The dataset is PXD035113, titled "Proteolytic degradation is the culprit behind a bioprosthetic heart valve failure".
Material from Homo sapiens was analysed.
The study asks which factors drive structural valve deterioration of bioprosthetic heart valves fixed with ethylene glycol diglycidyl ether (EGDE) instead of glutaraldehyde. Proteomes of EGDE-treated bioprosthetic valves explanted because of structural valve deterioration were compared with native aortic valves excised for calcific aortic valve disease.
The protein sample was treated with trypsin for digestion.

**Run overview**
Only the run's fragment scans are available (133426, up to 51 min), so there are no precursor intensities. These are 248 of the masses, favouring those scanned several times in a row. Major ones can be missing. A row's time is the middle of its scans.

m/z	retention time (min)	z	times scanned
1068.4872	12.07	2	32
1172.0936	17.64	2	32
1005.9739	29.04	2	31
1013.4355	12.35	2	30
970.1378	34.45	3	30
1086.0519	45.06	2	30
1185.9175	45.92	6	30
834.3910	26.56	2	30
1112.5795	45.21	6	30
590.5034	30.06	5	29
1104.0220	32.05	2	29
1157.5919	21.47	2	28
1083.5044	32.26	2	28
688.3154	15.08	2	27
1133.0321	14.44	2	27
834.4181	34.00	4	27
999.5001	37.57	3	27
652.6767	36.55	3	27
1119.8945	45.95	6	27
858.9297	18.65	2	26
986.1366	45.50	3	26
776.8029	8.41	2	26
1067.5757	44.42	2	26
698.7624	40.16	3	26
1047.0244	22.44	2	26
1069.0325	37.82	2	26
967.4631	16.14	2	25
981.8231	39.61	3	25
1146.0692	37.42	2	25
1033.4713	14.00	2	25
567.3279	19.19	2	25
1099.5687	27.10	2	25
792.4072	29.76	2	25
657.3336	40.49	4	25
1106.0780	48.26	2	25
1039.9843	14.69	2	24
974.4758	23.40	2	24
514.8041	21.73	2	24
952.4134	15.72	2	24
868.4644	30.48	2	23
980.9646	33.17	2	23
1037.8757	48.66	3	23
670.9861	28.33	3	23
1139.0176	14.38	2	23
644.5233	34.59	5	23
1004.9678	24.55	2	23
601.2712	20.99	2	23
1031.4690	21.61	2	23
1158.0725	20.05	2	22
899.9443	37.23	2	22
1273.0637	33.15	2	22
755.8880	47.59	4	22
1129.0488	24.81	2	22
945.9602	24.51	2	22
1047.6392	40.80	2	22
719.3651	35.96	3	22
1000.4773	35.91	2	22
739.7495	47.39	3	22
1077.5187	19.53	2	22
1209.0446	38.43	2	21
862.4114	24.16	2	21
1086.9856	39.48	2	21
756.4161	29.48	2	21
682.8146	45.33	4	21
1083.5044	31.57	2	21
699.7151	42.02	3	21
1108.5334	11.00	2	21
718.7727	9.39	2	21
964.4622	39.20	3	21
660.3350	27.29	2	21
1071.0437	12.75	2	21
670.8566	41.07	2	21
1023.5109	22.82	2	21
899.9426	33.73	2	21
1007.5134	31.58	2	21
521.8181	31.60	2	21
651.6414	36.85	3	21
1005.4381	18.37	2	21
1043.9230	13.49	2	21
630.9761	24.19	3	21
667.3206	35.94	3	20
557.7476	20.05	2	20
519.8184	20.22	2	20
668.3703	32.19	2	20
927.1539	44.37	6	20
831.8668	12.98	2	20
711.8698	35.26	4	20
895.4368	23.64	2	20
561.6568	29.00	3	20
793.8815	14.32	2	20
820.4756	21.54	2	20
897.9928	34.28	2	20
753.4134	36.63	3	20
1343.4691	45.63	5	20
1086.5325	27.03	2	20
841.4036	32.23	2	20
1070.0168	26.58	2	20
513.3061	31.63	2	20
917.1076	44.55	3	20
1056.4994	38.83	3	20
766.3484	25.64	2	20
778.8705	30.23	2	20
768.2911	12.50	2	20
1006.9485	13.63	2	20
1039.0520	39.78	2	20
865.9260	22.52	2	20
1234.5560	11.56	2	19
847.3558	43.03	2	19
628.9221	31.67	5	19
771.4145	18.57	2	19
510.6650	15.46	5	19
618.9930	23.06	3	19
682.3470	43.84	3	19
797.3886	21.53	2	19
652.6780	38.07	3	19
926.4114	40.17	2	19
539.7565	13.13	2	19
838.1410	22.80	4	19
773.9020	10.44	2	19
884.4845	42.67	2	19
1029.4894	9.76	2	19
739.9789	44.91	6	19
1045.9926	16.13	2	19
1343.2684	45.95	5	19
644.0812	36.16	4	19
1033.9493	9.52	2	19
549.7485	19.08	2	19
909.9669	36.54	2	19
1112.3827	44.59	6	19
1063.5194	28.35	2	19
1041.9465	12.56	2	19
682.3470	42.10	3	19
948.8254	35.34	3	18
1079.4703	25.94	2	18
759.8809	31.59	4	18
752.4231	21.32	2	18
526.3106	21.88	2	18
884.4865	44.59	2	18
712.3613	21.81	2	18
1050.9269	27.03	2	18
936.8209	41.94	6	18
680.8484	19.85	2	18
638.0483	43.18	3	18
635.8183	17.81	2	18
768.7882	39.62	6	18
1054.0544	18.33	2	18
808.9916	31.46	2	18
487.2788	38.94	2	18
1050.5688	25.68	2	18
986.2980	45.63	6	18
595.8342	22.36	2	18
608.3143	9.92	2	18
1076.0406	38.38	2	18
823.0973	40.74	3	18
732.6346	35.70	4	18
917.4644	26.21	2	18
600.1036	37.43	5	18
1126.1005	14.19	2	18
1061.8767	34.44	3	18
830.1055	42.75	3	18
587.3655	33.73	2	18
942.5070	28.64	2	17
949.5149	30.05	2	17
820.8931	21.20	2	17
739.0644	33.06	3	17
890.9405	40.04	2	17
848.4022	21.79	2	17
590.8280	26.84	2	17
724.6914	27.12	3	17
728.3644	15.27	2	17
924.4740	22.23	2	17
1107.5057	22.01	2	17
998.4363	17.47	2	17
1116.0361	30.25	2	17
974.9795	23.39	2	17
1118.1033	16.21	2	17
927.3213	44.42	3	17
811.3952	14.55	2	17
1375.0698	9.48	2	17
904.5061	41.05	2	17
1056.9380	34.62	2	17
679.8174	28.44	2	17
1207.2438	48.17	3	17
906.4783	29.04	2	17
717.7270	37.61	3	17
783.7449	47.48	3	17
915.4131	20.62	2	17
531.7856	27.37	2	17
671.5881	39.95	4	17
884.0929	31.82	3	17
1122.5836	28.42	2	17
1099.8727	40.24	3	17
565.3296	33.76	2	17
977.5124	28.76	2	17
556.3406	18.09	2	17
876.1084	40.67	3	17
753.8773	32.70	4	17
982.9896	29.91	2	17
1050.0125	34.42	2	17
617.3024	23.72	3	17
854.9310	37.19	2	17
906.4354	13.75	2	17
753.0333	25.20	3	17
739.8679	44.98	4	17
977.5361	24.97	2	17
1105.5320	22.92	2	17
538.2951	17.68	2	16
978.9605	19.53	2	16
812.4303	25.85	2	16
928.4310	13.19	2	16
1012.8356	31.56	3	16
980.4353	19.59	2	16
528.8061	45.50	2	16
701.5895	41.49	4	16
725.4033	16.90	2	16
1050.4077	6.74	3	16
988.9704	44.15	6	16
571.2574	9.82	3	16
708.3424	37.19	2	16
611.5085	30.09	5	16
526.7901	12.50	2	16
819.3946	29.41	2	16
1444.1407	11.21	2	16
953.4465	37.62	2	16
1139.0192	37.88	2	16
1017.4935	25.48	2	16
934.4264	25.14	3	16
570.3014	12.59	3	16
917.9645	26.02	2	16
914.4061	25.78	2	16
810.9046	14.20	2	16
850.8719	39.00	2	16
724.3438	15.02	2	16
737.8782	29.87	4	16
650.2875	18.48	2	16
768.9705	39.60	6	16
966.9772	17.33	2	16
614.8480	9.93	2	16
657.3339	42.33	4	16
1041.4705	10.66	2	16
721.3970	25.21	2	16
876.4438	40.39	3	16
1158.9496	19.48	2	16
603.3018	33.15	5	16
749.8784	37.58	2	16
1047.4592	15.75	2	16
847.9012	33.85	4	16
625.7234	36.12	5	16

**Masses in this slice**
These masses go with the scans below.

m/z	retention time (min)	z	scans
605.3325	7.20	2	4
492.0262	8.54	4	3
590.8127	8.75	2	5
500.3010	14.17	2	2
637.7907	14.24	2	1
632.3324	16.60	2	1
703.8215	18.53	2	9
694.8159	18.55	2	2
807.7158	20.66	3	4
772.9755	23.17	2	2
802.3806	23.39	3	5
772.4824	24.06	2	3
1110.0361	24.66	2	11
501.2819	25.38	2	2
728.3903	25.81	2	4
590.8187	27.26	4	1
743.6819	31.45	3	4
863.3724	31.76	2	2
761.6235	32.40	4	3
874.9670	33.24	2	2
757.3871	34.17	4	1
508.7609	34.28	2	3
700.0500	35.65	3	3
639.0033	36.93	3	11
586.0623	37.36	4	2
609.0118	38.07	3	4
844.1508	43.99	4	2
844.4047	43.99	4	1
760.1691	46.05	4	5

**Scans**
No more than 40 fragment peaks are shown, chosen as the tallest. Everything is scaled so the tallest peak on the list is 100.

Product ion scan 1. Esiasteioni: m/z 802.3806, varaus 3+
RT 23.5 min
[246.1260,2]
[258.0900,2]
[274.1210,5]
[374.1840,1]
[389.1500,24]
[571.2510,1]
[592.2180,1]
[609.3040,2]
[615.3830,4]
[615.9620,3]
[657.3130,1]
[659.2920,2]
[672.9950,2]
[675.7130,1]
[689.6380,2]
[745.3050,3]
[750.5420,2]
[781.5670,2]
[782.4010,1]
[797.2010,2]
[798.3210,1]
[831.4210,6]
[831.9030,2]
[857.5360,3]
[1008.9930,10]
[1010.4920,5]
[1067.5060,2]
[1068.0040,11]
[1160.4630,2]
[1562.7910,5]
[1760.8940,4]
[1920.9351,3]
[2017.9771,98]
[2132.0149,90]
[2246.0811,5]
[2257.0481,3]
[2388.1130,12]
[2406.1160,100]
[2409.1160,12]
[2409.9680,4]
Best hit: C[+57.0215]LDPC[+57.0215]VVSEENMNKNNIQLK 90%
Fragment annotation:
| m/z | ion |
|---|---|
| 246.1260 | a2 |
| 274.1210 | b2 |
| 374.1840 | int MNK |
| 389.1500 | b3 |
| 615.3830 | y5 |
| 745.3050 | b6 |
| 857.5360 | y7 |
| 1008.9930 | y17^2 |
| 2132.0149 | y18 |

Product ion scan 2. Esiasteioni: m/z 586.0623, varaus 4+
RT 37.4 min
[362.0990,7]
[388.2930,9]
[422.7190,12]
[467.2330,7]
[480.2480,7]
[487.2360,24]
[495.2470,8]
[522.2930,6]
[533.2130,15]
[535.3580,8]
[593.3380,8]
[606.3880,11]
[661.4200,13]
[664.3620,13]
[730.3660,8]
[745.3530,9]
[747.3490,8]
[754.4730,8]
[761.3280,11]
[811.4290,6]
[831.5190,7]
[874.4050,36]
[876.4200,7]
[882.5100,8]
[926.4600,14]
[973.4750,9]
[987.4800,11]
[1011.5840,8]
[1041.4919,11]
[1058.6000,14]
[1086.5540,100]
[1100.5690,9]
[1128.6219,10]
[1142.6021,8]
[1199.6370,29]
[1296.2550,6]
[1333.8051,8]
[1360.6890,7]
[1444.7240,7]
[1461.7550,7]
Best hit: VLHEEHVELLMEEFAFLKK 99%
Fragment annotation:
| m/z | ion |
|---|---|
| 388.2930 | y3 |
| 422.7190 | b7^2 |
| 487.2360 | b8^2 |
| 533.2130 | int HEEH |
| 535.3580 | y4 |
| 606.3880 | y5 |
| 730.3660 | b12^2 |
| 745.3530 | b6 |
| 882.5100 | y7 |
| 973.4750 | b8 |
| 1086.5540 | b9 |
| 1142.6021 | y9 |
| 1199.6370 | b10 |

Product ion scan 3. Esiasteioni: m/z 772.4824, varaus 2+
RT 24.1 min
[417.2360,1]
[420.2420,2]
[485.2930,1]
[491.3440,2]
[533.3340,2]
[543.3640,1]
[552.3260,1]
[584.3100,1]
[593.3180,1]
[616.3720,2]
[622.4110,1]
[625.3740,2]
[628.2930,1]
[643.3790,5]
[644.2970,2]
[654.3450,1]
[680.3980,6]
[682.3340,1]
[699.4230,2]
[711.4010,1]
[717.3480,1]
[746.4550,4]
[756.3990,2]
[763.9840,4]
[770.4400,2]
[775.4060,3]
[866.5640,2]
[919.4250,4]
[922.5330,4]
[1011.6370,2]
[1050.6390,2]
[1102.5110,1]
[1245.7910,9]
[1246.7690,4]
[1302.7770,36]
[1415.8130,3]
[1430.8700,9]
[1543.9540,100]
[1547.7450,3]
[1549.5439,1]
Best hit: LKGPLLNKFLTTAK 99%
Fragment annotation:
| m/z | ion |
|---|---|
| 420.2420 | y4 |
| 533.3340 | y5 |
| 643.3790 | y12-NH3^2 |
| 680.3980 | y6 |
| 699.4230 | b13^2 |
| 922.5330 | y8 |
| 1011.6370 | b9 |
| 1302.7770 | y12 |
| 1430.8700 | y13 |
| 1543.9540 | parent |

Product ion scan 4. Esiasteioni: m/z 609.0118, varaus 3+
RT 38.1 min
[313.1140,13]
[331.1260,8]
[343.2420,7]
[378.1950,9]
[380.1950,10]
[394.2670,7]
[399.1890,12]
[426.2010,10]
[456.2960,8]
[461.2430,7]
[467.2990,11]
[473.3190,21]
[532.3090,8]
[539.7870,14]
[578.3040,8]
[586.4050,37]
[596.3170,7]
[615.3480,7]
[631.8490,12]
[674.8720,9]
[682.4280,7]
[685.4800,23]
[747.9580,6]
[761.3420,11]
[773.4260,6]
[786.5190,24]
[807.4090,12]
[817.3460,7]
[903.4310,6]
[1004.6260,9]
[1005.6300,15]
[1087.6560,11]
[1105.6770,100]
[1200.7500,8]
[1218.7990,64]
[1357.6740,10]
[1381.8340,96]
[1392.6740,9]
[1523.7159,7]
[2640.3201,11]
Best hit: ENSLYLTAFTVIGIRK 99%
Fragment annotation:
| m/z | ion |
|---|---|
| 313.1140 | b3-H2O |
| 331.1260 | b3 |
| 343.2420 | y6^2 |
| 426.2010 | b4-H2O |
| 456.2960 | y4-NH3 |
| 467.2990 | y8^2 |
| 473.3190 | y4 |
| 586.4050 | y5 |
| 685.4800 | y6 |
| 747.9580 | y13^2 |
| 786.5190 | y7 |
| 1004.6260 | y9 |
| 1087.6560 | y10-H2O |
| 1105.6770 | y10 |
| 1200.7500 | y11-H2O |
| 1381.8340 | y12 |

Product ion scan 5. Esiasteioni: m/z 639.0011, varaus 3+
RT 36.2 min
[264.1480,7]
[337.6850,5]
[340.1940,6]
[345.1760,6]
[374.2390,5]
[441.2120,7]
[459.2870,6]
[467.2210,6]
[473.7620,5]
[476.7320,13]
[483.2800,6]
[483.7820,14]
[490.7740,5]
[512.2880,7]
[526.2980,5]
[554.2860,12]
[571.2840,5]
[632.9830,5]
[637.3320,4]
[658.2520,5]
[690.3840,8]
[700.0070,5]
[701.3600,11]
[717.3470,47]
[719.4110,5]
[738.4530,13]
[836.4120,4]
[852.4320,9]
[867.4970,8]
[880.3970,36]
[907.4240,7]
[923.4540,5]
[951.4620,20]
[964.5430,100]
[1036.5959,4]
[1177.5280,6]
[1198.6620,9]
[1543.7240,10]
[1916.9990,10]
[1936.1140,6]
Best hit: not identified

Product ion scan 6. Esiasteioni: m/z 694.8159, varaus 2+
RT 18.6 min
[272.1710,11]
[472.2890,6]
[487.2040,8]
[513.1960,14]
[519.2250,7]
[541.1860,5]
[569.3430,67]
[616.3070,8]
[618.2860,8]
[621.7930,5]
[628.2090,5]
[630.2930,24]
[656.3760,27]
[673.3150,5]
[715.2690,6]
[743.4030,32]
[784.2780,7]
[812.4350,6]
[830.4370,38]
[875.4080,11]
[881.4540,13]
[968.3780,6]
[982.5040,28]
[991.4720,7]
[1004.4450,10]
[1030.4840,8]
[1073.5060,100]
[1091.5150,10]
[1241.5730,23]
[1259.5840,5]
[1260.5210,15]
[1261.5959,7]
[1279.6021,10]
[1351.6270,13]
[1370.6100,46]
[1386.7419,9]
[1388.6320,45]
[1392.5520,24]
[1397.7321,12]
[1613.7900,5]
Best hit: unassigned

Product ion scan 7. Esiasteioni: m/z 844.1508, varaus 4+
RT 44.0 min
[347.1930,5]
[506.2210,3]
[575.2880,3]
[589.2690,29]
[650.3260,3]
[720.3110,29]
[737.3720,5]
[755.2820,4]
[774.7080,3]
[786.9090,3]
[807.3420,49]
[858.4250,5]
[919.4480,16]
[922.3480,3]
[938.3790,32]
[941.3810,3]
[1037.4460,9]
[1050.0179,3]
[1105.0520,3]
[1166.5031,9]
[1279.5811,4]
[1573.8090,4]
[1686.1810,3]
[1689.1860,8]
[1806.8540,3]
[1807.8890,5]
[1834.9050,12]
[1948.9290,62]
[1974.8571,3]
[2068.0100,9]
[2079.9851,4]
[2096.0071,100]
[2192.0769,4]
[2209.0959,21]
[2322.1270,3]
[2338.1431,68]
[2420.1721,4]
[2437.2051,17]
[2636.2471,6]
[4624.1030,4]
Best hit: no peptide assigned

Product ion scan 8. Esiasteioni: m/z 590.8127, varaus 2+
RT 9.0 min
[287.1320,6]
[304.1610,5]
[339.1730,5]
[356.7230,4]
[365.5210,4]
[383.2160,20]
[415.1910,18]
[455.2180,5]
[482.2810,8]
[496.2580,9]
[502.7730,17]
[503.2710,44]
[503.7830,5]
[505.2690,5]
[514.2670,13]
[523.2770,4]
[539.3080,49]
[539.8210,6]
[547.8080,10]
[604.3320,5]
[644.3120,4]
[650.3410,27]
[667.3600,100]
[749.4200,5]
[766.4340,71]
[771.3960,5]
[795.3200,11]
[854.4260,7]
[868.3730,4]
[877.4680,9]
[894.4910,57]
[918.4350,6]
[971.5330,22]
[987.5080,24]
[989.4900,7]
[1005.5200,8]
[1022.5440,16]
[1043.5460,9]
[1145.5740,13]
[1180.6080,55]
Best hit: SAQQVQGVHAR 99%
Fragment annotation:
| m/z | ion |
|---|---|
| 287.1320 | b3 |
| 383.2160 | y3 |
| 415.1910 | b4 |
| 482.2810 | y4 |
| 496.2580 | b5-H2O |
| 503.2710 | y9-NH3^2 |
| 514.2670 | b5 |
| 539.3080 | y5 |
| 650.3410 | y6-NH3 |
| 667.3600 | y6 |
| 749.4200 | y7-NH3 |
| 766.4340 | y7 |
| 877.4680 | y8-NH3 |
| 894.4910 | y8 |
| 918.4350 | b9-NH3 |
| 989.4900 | b10-NH3 |
| 1005.5200 | y9-NH3 |
| 1022.5440 | y9 |
| 1180.6080 | parent |

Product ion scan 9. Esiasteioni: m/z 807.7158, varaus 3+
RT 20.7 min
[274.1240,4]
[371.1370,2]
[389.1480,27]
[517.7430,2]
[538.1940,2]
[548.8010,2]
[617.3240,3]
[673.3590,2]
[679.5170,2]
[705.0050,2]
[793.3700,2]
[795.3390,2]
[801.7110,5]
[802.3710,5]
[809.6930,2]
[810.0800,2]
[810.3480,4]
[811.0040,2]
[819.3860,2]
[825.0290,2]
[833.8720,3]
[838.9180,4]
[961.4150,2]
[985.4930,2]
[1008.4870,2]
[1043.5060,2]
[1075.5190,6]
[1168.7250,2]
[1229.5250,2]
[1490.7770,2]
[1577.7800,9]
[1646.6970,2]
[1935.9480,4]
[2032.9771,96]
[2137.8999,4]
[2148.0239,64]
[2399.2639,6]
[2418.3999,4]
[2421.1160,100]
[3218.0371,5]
Compared with scan 1, this peptide measures about 16.01 Da heavier. The peaks in common include scan 1's b2 and b3. Shifted by that mass: that scan's y18 to 2148.0239.
Best hit: C[+57.0215]LDPC[+57.0215]VVSEENM[+15.9949]NKNNIQLK 90%
Fragment annotation:
| m/z | ion |
|---|---|
| 274.1240 | b2 |
| 371.1370 | b3-H2O |
| 389.1480 | b3 |
| 801.7110 | parent-H2O^3 |
| 838.9180 | y14^2 |
| 1008.4870 | y17-NH3^2 |
| 1577.7800 | y13 |
| 1935.9480 | y16 |
| 2032.9771 | y17 |
| 2148.0239 | y18 |

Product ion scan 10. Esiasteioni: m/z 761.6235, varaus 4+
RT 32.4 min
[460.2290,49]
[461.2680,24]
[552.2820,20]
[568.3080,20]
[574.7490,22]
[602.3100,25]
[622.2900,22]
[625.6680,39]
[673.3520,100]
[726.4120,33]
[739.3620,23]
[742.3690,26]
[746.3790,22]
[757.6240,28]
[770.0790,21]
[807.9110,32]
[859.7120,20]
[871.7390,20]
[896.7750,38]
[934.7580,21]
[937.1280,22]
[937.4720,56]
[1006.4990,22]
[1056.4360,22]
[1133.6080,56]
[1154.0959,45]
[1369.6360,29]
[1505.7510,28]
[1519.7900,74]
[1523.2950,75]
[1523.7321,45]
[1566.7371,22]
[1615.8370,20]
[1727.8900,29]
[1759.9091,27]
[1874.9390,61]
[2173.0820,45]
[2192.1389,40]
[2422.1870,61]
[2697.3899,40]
Best hit: M[+15.9949]PITYDN[+0.9840]GFLFIHTDKPVYTPDQSVK 75%; MP[+15.9949]ITYDN[+0.9840]GFLFIHTDKPVYTPDQSVK 10%; other 15%
Fragment annotation (best match):
| m/z | ion |
|---|---|
| 460.2290 | y8-H2O^2 |
| 461.2680 | y4 |
| 622.2900 | b5 |
| 625.6680 | y16^3 |
| 673.3520 | y6 |
| 807.9110 | y14^2 |
| 937.4720 | y8 |
| 1056.4360 | b9 |
| 1154.0959 | y20^2 |
| 1566.7371 | b13 |
| 1727.8900 | y15 |
| 1874.9390 | y16 |
| 2192.1389 | y19 |
| 2422.1870 | y21 |

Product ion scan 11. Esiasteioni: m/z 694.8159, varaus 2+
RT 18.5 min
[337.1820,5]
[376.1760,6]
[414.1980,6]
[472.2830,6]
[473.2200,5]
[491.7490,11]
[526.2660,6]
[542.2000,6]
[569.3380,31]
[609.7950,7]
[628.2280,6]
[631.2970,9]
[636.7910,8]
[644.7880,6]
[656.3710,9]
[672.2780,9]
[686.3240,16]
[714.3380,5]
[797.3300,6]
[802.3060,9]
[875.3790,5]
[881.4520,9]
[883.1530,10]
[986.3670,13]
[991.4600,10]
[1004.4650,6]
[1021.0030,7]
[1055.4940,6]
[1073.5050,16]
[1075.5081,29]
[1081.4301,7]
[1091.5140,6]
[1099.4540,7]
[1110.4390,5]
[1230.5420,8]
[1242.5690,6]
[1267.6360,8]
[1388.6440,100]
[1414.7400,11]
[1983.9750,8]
Best hit: EWT[-18.0106]C[+57.0215]SSSPSLPR 15%; EWTC[+57.0215]S[-18.0106]SSPSLPR 10%; EWTC[+57.0215]SS[-18.0106]SPSLPR 5%; other 70%
Fragment annotation (best match):
| m/z | ion |
|---|---|
| 472.2830 | y4 |
| 569.3380 | y5 |
| 628.2280 | b5-H2O |
| 656.3710 | y6 |
| 986.3670 | b9-H2O |
| 1055.4940 | y10-H2O |
| 1073.5050 | y10 |
| 1099.4540 | b10-H2O |
| 1242.5690 | y11-NH3 |

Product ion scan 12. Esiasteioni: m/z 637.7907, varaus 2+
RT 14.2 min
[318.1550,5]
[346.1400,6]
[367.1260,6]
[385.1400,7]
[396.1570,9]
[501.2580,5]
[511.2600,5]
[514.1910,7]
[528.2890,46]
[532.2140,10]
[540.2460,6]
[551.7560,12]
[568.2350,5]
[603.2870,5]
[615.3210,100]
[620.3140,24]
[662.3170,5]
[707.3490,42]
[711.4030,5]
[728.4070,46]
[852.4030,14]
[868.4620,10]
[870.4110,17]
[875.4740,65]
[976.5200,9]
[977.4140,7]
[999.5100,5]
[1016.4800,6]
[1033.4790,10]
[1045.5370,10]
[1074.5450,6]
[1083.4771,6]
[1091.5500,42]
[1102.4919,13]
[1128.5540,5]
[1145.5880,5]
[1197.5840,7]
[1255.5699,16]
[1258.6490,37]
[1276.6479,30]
Best hit: TAS[-18.0106]YYSPYGQR 85%; other 15%
Fragment annotation:
| m/z | ion |
|---|---|
| 396.1570 | int S[-18.0106]YY |
| 540.2460 | a5 |
| 551.7560 | y9^2 |
| 568.2350 | b5 |
| 603.2870 | y5-NH3 |
| 620.3140 | y5 |
| 707.3490 | y6 |
| 852.4030 | y7-H2O |
| 870.4110 | y7 |
| 1033.4790 | y8 |
| 1102.4919 | y9 |

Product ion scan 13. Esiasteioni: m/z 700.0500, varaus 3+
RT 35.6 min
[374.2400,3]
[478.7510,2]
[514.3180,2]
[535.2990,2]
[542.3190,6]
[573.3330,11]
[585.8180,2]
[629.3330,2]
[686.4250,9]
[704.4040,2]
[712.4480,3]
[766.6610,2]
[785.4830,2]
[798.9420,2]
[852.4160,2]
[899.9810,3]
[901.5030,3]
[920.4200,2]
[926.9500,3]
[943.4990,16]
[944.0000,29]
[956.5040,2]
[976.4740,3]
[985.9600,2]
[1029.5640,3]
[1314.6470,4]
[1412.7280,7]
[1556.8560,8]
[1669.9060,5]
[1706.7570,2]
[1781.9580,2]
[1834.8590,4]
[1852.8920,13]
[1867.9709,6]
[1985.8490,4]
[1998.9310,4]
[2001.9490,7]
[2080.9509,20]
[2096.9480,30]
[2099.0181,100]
Best hit: VISELN[+0.9840]GKNIEDVIAQGIGK 70%; VISELNGKN[+0.9840]IEDVIAQGIGK 30%
Fragment annotation (best match):
| m/z | ion |
|---|---|
| 374.2400 | y4 |
| 478.7510 | b9^2 |
| 535.2990 | b10^2 |
| 542.3190 | b5 |
| 573.3330 | y6 |
| 629.3330 | y18^3 |
| 686.4250 | y7 |
| 785.4830 | y8 |
| 798.9420 | b15^2 |
| 899.9810 | y17^2 |
| 943.4990 | y18^2 |
| 944.0000 | y18^2 iso1 |
| 956.5040 | b9 |
| 1029.5640 | y10 |
| 1412.7280 | b13 |
| 1556.8560 | y15 |
| 1669.9060 | y16 |
| 1781.9580 | b17 |
| 1867.9709 | y18-H2O |

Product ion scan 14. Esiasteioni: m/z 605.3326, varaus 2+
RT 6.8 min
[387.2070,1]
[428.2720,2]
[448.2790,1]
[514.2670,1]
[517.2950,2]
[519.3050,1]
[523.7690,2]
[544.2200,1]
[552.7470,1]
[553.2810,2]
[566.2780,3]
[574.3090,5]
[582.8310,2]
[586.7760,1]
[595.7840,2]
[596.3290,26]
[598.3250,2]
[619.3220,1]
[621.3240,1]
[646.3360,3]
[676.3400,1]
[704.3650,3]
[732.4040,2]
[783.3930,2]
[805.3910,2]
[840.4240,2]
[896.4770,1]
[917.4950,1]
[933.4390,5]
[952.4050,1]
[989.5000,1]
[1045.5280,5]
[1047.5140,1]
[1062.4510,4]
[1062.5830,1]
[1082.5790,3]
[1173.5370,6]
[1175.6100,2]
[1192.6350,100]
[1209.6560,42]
Best hit: no reliable match

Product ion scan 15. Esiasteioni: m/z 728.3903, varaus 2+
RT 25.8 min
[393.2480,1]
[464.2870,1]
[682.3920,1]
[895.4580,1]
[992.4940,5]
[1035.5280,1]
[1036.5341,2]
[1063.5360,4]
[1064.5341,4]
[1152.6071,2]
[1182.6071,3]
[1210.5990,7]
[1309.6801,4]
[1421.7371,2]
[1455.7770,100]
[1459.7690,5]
Best hit: FRQPSSAFAAFVK 99%
Fragment annotation:
| m/z | ion |
|---|---|
| 393.2480 | y3 |
| 464.2870 | y4 |
| 682.3920 | y6 |
| 992.4940 | b9 |
| 1063.5360 | b10 |
| 1064.5341 | b10 iso1 |
| 1152.6071 | y11 |
| 1182.6071 | a11 |
| 1210.5990 | b11 |
| 1309.6801 | b12 |
| 1455.7770 | parent |

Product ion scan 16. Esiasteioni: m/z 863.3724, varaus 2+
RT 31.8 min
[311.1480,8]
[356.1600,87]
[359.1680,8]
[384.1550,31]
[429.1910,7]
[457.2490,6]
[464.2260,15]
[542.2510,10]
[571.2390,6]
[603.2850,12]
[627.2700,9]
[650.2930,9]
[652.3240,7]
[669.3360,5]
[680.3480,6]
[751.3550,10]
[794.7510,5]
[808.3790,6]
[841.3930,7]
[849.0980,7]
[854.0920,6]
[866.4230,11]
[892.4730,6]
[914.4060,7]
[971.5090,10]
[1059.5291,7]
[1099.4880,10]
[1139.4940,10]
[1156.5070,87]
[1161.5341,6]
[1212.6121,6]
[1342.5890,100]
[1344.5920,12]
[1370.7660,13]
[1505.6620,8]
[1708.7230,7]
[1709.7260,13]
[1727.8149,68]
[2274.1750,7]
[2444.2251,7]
Best hit: unassigned

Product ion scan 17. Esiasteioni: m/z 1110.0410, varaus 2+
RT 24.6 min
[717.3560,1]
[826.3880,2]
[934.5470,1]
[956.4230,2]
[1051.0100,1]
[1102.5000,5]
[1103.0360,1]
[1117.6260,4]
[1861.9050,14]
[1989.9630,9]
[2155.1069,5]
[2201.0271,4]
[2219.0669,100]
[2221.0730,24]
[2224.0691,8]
Best hit: SQKGYFDEEDVLYNISRR 60%; other 40%
Fragment annotation:
| m/z | ion |
|---|---|
| 826.3880 | b7 |
| 1117.6260 | y9-H2O |
| 2219.0669 | parent |

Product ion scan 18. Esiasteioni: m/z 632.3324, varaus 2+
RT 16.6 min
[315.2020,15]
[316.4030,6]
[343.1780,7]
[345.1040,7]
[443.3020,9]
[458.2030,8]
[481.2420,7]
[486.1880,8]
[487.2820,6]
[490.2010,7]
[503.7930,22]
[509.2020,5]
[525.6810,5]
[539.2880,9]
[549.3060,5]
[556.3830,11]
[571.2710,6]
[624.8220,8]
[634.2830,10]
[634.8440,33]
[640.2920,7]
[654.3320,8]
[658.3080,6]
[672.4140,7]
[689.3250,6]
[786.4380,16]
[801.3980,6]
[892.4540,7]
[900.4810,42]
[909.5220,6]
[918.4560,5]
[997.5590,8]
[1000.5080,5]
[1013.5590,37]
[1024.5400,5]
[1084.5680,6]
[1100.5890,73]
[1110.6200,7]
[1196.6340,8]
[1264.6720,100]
Best hit: YSLNDDLKPAK 99%
Fragment annotation:
| m/z | ion |
|---|---|
| 315.2020 | y3 |
| 345.1040 | int NDD |
| 443.3020 | y4 |
| 556.3830 | y5 |
| 786.4380 | y7 |
| 900.4810 | y8 |
| 1013.5590 | y9 |
| 1100.5890 | y10 |

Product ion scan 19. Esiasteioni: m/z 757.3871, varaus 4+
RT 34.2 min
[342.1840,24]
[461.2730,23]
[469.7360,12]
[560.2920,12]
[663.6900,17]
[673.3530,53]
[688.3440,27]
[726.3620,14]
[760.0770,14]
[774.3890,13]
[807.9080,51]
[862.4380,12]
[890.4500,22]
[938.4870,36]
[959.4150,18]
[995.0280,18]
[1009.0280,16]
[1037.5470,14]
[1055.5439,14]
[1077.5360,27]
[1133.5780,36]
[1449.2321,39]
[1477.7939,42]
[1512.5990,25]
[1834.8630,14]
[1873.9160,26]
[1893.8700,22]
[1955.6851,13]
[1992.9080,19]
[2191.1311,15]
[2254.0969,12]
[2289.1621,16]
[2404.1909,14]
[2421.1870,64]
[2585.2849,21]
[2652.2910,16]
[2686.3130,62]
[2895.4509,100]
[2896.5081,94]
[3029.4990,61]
Best hit: MPITYDNGFLFIHTDKPVYTPDQSVK 90%
Fragment annotation:
| m/z | ion |
|---|---|
| 342.1840 | b3 |
| 461.2730 | y4 |
| 673.3530 | y6 |
| 774.3890 | y7 |
| 807.9080 | y14^2 |
| 1133.5780 | y10 |
| 2289.1621 | y20-NH3 |
| 2404.1909 | y21-NH3 |
| 2421.1870 | y21 |
| 2895.4509 | y25 |

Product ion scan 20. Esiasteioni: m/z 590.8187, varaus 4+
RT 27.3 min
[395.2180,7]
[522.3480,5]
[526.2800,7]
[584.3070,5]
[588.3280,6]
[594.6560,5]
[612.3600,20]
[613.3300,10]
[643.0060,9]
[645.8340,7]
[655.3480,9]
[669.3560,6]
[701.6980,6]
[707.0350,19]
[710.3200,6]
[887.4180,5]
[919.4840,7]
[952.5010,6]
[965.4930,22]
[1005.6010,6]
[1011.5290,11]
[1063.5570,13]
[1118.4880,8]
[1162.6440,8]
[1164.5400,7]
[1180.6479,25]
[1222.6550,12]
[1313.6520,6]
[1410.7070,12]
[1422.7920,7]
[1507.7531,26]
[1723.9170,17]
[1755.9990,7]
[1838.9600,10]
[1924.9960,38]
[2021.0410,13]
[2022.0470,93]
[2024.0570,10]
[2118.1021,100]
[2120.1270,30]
Best hit: VAAPPSGGPGFLSIERPDSRPPR 90%
Fragment annotation:
| m/z | ion |
|---|---|
| 612.3600 | y5 |
| 613.3300 | y17^3 |
| 655.3480 | y11^2 |
| 707.0350 | y20^3 |
| 919.4840 | y17^2 |
| 1011.5290 | y19^2 |
| 1222.6550 | y10 |
| 1422.7920 | y12 |
| 1723.9170 | y15 |
| 1924.9960 | y18 |
| 2022.0470 | y19 |

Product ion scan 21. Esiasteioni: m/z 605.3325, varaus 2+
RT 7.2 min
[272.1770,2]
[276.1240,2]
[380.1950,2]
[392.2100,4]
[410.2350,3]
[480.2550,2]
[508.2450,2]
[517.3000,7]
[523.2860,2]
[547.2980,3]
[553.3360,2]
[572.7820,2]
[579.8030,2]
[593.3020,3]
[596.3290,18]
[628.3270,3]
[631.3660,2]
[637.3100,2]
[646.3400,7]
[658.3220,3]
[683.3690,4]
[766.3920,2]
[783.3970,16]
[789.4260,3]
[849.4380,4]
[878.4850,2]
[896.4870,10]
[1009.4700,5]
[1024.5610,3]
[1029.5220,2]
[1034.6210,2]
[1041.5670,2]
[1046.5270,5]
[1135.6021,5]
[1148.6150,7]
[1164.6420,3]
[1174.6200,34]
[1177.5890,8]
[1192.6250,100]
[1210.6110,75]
Best hit: QK[+57.0215]LHELQEK 75%; [+57.0215]-QKLHELQEK 10%; other 15%
Fragment annotation (best match):
| m/z | ion |
|---|---|
| 380.1950 | int LHE |
| 392.2100 | y6^2 |
| 410.2350 | b3-NH3 |
| 517.3000 | y4 |
| 547.2980 | b4-NH3 |
| 596.3290 | parent-H2O^2 |
| 628.3270 | y5-H2O |
| 646.3400 | y5 |
| 783.3970 | y6 |
| 789.4260 | b6-NH3 |
| 878.4850 | y7-H2O |
| 896.4870 | y7 |
| 1046.5270 | b8-NH3 |

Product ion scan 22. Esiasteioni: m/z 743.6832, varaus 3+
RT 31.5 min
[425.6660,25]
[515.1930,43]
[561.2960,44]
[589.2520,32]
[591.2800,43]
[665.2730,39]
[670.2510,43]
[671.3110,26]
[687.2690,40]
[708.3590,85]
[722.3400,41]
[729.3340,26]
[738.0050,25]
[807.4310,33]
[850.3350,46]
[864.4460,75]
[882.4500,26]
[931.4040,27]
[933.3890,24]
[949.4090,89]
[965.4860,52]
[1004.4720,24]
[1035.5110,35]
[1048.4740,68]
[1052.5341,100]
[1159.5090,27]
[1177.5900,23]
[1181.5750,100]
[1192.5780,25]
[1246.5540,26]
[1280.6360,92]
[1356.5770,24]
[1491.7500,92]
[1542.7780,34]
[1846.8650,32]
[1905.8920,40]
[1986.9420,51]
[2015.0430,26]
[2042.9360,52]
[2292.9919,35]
Best hit: YFVQGMGYMPSASMTRLMR at M+3 40%; THTGEKPHRC[+57.0215]ADC[+57.0215]GKAFTR 15%; other 45%
Fragment annotation (best match):
| m/z | ion |
|---|---|
| 722.3400 | y12^2 |
| 807.4310 | y6 |
| 965.4860 | y8 |
| 1035.5110 | y9-NH3 |
| 1052.5341 | y9 |
| 1280.6360 | y11 |

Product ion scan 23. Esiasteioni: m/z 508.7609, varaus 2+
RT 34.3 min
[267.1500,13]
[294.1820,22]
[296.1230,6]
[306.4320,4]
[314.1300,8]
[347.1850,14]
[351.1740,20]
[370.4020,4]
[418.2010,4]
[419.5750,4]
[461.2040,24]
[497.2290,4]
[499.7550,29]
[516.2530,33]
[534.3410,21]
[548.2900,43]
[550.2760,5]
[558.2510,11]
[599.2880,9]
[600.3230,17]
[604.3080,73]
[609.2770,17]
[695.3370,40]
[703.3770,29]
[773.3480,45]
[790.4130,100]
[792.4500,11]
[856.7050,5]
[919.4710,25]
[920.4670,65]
Best hit: PESVYFFK 99%
Fragment annotation:
| m/z | ion |
|---|---|
| 294.1820 | y2 |
| 296.1230 | b3-H2O |
| 314.1300 | b3 |
| 499.7550 | parent-H2O^2 |
| 558.2510 | b5-H2O |
| 604.3080 | y4 |
| 703.3770 | y5 |
| 790.4130 | y6 |
| 919.4710 | y7 |

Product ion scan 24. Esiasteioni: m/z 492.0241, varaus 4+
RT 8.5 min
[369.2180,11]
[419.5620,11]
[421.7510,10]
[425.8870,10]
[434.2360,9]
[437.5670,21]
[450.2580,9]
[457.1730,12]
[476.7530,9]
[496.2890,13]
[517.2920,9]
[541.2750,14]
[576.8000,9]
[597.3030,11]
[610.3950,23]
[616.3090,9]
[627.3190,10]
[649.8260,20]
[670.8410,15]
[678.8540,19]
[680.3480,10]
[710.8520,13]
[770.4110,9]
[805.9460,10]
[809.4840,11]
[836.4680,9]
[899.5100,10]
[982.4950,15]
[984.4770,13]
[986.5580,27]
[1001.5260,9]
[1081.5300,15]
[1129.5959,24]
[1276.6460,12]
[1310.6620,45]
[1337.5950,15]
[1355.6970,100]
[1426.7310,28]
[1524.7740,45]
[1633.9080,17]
Best hit: VTIKPAPETEKRPQD[+57.0215]AK 25%; VTIKPAPETEK[+57.0215]RPQDAK 10%; other 65%
Fragment annotation (best match):
| m/z | ion |
|---|---|
| 450.2580 | y7^2 |
| 597.3030 | y5-H2O |
| 610.3950 | b6 |
| 899.5100 | y7 |
| 1129.5959 | y9 |
| 1355.6970 | y11 |
| 1426.7310 | y12 |

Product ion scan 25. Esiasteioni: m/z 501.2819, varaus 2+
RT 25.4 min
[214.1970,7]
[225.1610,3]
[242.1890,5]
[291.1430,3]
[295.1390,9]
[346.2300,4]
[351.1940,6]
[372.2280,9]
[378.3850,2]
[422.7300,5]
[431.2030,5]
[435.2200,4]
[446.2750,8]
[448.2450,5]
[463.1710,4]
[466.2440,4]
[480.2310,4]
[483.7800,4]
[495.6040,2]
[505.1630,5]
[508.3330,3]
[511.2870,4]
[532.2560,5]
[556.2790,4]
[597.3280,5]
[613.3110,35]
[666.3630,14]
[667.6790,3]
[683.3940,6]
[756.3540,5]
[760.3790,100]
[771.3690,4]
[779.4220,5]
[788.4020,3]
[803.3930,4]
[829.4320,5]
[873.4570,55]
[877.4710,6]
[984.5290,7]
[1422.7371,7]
Best hit: KLFFFSGR 99%
Fragment annotation:
| m/z | ion |
|---|---|
| 225.1610 | b2-NH3 |
| 242.1890 | b2 |
| 372.2280 | b3-NH3 |
| 466.2440 | y4 |
| 613.3110 | y5 |
| 666.3630 | b5-NH3 |
| 683.3940 | b5 |
| 760.3790 | y6 |
| 873.4570 | y7 |

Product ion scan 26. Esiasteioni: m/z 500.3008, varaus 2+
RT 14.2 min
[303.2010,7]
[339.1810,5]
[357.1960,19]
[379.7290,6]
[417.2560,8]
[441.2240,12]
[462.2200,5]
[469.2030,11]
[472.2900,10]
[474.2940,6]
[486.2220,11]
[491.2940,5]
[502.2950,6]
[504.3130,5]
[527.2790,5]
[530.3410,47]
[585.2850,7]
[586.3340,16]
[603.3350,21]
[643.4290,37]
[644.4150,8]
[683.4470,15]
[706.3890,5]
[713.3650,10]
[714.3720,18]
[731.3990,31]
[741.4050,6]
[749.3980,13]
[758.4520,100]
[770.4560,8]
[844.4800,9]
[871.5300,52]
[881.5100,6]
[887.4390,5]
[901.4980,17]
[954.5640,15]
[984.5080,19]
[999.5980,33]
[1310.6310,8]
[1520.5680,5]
Best hit: [+57.0215]-ALDLINKR 85%; other 15%
Fragment annotation:
| m/z | ion |
|---|---|
| 379.7290 | y6^2 |
| 417.2560 | y3 |
| 491.2940 | parent-H2O^2 |
| 530.3410 | y4 |
| 643.4290 | y5 |
| 758.4520 | y6 |
| 871.5300 | y7 |
| 999.5980 | parent |

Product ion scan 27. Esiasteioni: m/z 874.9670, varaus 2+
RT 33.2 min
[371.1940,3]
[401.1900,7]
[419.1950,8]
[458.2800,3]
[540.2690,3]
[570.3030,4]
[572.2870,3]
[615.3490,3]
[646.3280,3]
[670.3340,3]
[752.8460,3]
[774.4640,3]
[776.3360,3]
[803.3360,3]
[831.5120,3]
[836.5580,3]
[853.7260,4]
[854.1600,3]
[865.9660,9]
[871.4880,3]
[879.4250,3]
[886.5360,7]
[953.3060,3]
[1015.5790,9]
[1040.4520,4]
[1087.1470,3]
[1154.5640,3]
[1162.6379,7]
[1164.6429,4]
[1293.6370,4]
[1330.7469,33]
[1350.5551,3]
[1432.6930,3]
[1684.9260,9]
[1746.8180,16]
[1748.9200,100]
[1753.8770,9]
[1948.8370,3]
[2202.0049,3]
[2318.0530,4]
Best hit: LGTM[+15.9949]PAFEVSLQALQK 90%
Fragment annotation:
| m/z | ion |
|---|---|
| 401.1900 | b4-H2O |
| 419.1950 | b4 |
| 865.9660 | parent-H2O^2 |
| 886.5360 | y8 |
| 1015.5790 | y9 |
| 1162.6379 | y10 |
| 1330.7469 | y12 |
| 1748.9200 | parent |

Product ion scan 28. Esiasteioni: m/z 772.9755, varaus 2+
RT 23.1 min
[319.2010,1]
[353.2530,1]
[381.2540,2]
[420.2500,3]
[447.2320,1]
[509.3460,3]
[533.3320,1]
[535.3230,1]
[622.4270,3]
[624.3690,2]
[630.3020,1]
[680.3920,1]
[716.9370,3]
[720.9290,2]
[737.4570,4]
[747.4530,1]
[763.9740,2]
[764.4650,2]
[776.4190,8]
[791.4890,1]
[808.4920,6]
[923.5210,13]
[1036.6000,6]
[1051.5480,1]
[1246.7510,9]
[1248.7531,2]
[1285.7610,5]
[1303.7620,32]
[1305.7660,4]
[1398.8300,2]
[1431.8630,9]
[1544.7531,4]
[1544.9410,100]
Compared with scan 3, the neutral mass is about 0.99 Da heavier. Recurring here: that scan's y4, y5 and y6. Moved by the same mass: scan 3's y8 to 923.5210, y12 to 1303.7620, y13 to 1431.8630.
Best hit: LKGPLLN[+0.9840]KFLTTAK 99%
Fragment annotation:
| m/z | ion |
|---|---|
| 319.2010 | y3 |
| 420.2500 | y4 |
| 509.3460 | b5 |
| 533.3320 | y5 |
| 622.4270 | b6 |
| 680.3920 | y6 |
| 737.4570 | b7 |
| 763.9740 | parent-H2O^2 |
| 764.4650 | parent-NH3^2 |
| 808.4920 | y7 |
| 923.5210 | y8 |
| 1036.6000 | y9 |
| 1246.7510 | y11 |
| 1285.7610 | y12-H2O |
| 1303.7620 | y12 |
| 1398.8300 | b13 |
| 1431.8630 | y13 |
| 1544.9410 | parent |

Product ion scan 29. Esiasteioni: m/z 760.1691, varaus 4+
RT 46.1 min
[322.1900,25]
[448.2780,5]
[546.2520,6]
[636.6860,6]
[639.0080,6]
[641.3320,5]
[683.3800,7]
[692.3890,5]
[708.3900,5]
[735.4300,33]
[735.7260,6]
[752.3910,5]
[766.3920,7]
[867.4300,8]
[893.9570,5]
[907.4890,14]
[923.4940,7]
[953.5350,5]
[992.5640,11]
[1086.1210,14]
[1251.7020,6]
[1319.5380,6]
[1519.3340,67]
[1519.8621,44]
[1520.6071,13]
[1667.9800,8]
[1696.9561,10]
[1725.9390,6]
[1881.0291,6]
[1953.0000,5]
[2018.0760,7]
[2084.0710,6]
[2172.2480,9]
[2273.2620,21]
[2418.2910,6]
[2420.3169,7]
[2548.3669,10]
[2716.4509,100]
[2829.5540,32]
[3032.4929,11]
Best hit: AHLPAEFTPAVHASLDKFLASVSTVLTSK 90%
Fragment annotation:
| m/z | ion |
|---|---|
| 322.1900 | b3 |
| 448.2780 | y4 |
| 735.4300 | y7 |
| 766.3920 | b7 |
| 867.4300 | b8 |
| 992.5640 | y10 |
| 1086.1210 | y21^2 |
| 1519.3340 | parent^2 |
| 2548.3669 | y24 |
| 2716.4509 | y26 |
| 2829.5540 | y27 |

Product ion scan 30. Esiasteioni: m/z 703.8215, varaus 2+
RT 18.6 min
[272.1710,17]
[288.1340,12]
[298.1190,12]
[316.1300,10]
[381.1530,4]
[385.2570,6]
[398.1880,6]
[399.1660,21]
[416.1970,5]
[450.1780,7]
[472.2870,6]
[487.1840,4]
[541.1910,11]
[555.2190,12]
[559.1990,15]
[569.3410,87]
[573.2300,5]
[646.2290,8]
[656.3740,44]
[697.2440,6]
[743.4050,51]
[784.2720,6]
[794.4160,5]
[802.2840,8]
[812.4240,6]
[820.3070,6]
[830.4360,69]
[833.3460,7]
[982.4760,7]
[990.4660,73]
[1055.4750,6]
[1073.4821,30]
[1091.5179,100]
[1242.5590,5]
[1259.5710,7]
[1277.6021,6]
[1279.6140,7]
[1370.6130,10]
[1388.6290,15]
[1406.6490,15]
Best hit: EWTC[+57.0215]SSSPSLPR 99%
Fragment annotation:
| m/z | ion |
|---|---|
| 272.1710 | y2 |
| 288.1340 | a2 |
| 298.1190 | b2-H2O |
| 316.1300 | b2 |
| 385.2570 | y3 |
| 399.1660 | b3-H2O |
| 472.2870 | y4 |
| 559.1990 | b4-H2O |
| 569.3410 | y5 |
| 646.2290 | b5-H2O |
| 656.3740 | y6 |
| 743.4050 | y7 |
| 812.4240 | y8-H2O |
| 830.4360 | y8 |
| 990.4660 | y9 |
| 1091.5179 | y10 |
| 1259.5710 | y11-H2O |
| 1277.6021 | y11 |

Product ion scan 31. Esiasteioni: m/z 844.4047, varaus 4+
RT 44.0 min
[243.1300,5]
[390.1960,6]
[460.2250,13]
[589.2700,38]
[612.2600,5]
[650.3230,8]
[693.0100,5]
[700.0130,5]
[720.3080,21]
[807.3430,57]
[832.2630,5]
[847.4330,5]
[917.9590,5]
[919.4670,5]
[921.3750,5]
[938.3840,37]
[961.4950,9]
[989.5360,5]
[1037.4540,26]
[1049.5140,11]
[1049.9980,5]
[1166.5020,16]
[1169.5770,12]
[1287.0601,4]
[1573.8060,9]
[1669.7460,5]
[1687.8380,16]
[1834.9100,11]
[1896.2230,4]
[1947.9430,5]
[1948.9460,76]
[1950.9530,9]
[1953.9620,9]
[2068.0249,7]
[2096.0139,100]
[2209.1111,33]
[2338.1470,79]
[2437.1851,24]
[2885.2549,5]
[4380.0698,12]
Best hit: GRFPLYNLGFGHNVDFNFLEVMSMENNGR 90%
Fragment annotation:
| m/z | ion |
|---|---|
| 460.2250 | y4 |
| 589.2700 | y5 |
| 650.3230 | b17^3 |
| 720.3080 | y6 |
| 807.3430 | y7 |
| 917.9590 | b16^2 |
| 938.3840 | y8 |
| 1037.4540 | y9 |
| 1166.5020 | y10 |
| 1169.5770 | b20^2 |
| 1669.7460 | y14-H2O |
| 1687.8380 | b15 |
| 1834.9100 | b16 |
| 1948.9460 | b17 |
| 2068.0249 | a18 |
| 2096.0139 | b18 |
| 2209.1111 | b19 |
| 2338.1470 | b20 |
| 2437.1851 | b21 |

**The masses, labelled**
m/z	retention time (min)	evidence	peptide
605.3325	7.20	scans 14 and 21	QK[+57.0215]LHELQEK (site uncertain)
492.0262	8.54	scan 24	VTIKPAPETEKRPQD[+57.0215]AK (only a guess)
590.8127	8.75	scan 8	SAQQVQGVHAR
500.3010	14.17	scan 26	[+57.0215]-ALDLINKR
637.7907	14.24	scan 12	TAS[-18.0106]YYSPYGQR
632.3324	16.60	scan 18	YSLNDDLKPAK
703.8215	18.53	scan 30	EWTC[+57.0215]SSSPSLPR
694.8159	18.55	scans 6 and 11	EWT[-18.0106]C[+57.0215]SSSPSLPR (only a guess)
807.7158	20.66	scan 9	C[+57.0215]LDPC[+57.0215]VVSEENM[+15.9949]NKNNIQLK
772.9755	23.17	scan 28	LKGPLLN[+0.9840]KFLTTAK
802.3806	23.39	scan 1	C[+57.0215]LDPC[+57.0215]VVSEENMNKNNIQLK
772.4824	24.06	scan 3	LKGPLLNKFLTTAK
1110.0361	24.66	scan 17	SQKGYFDEEDVLYNISRR (uncertain)
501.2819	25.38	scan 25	KLFFFSGR
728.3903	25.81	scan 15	FRQPSSAFAAFVK
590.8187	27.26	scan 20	VAAPPSGGPGFLSIERPDSRPPR
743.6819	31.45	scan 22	YFVQGMGYMPSASMTRLMR at M+3 (only a guess)
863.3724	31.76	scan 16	unlabelled
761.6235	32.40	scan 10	M[+15.9949]PITYDN[+0.9840]GFLFIHTDKPVYTPDQSVK (site uncertain)
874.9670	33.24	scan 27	LGTM[+15.9949]PAFEVSLQALQK
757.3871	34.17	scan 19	MPITYDNGFLFIHTDKPVYTPDQSVK
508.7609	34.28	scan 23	PESVYFFK
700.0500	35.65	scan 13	VISELN[+0.9840]GKNIEDVIAQGIGK (site uncertain)
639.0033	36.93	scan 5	unlabelled
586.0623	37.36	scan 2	VLHEEHVELLMEEFAFLKK
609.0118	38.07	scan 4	ENSLYLTAFTVIGIRK
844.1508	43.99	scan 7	unlabelled
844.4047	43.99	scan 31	GRFPLYNLGFGHNVDFNFLEVMSMENNGR
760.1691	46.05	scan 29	AHLPAEFTPAVHASLDKFLASVSTVLTSK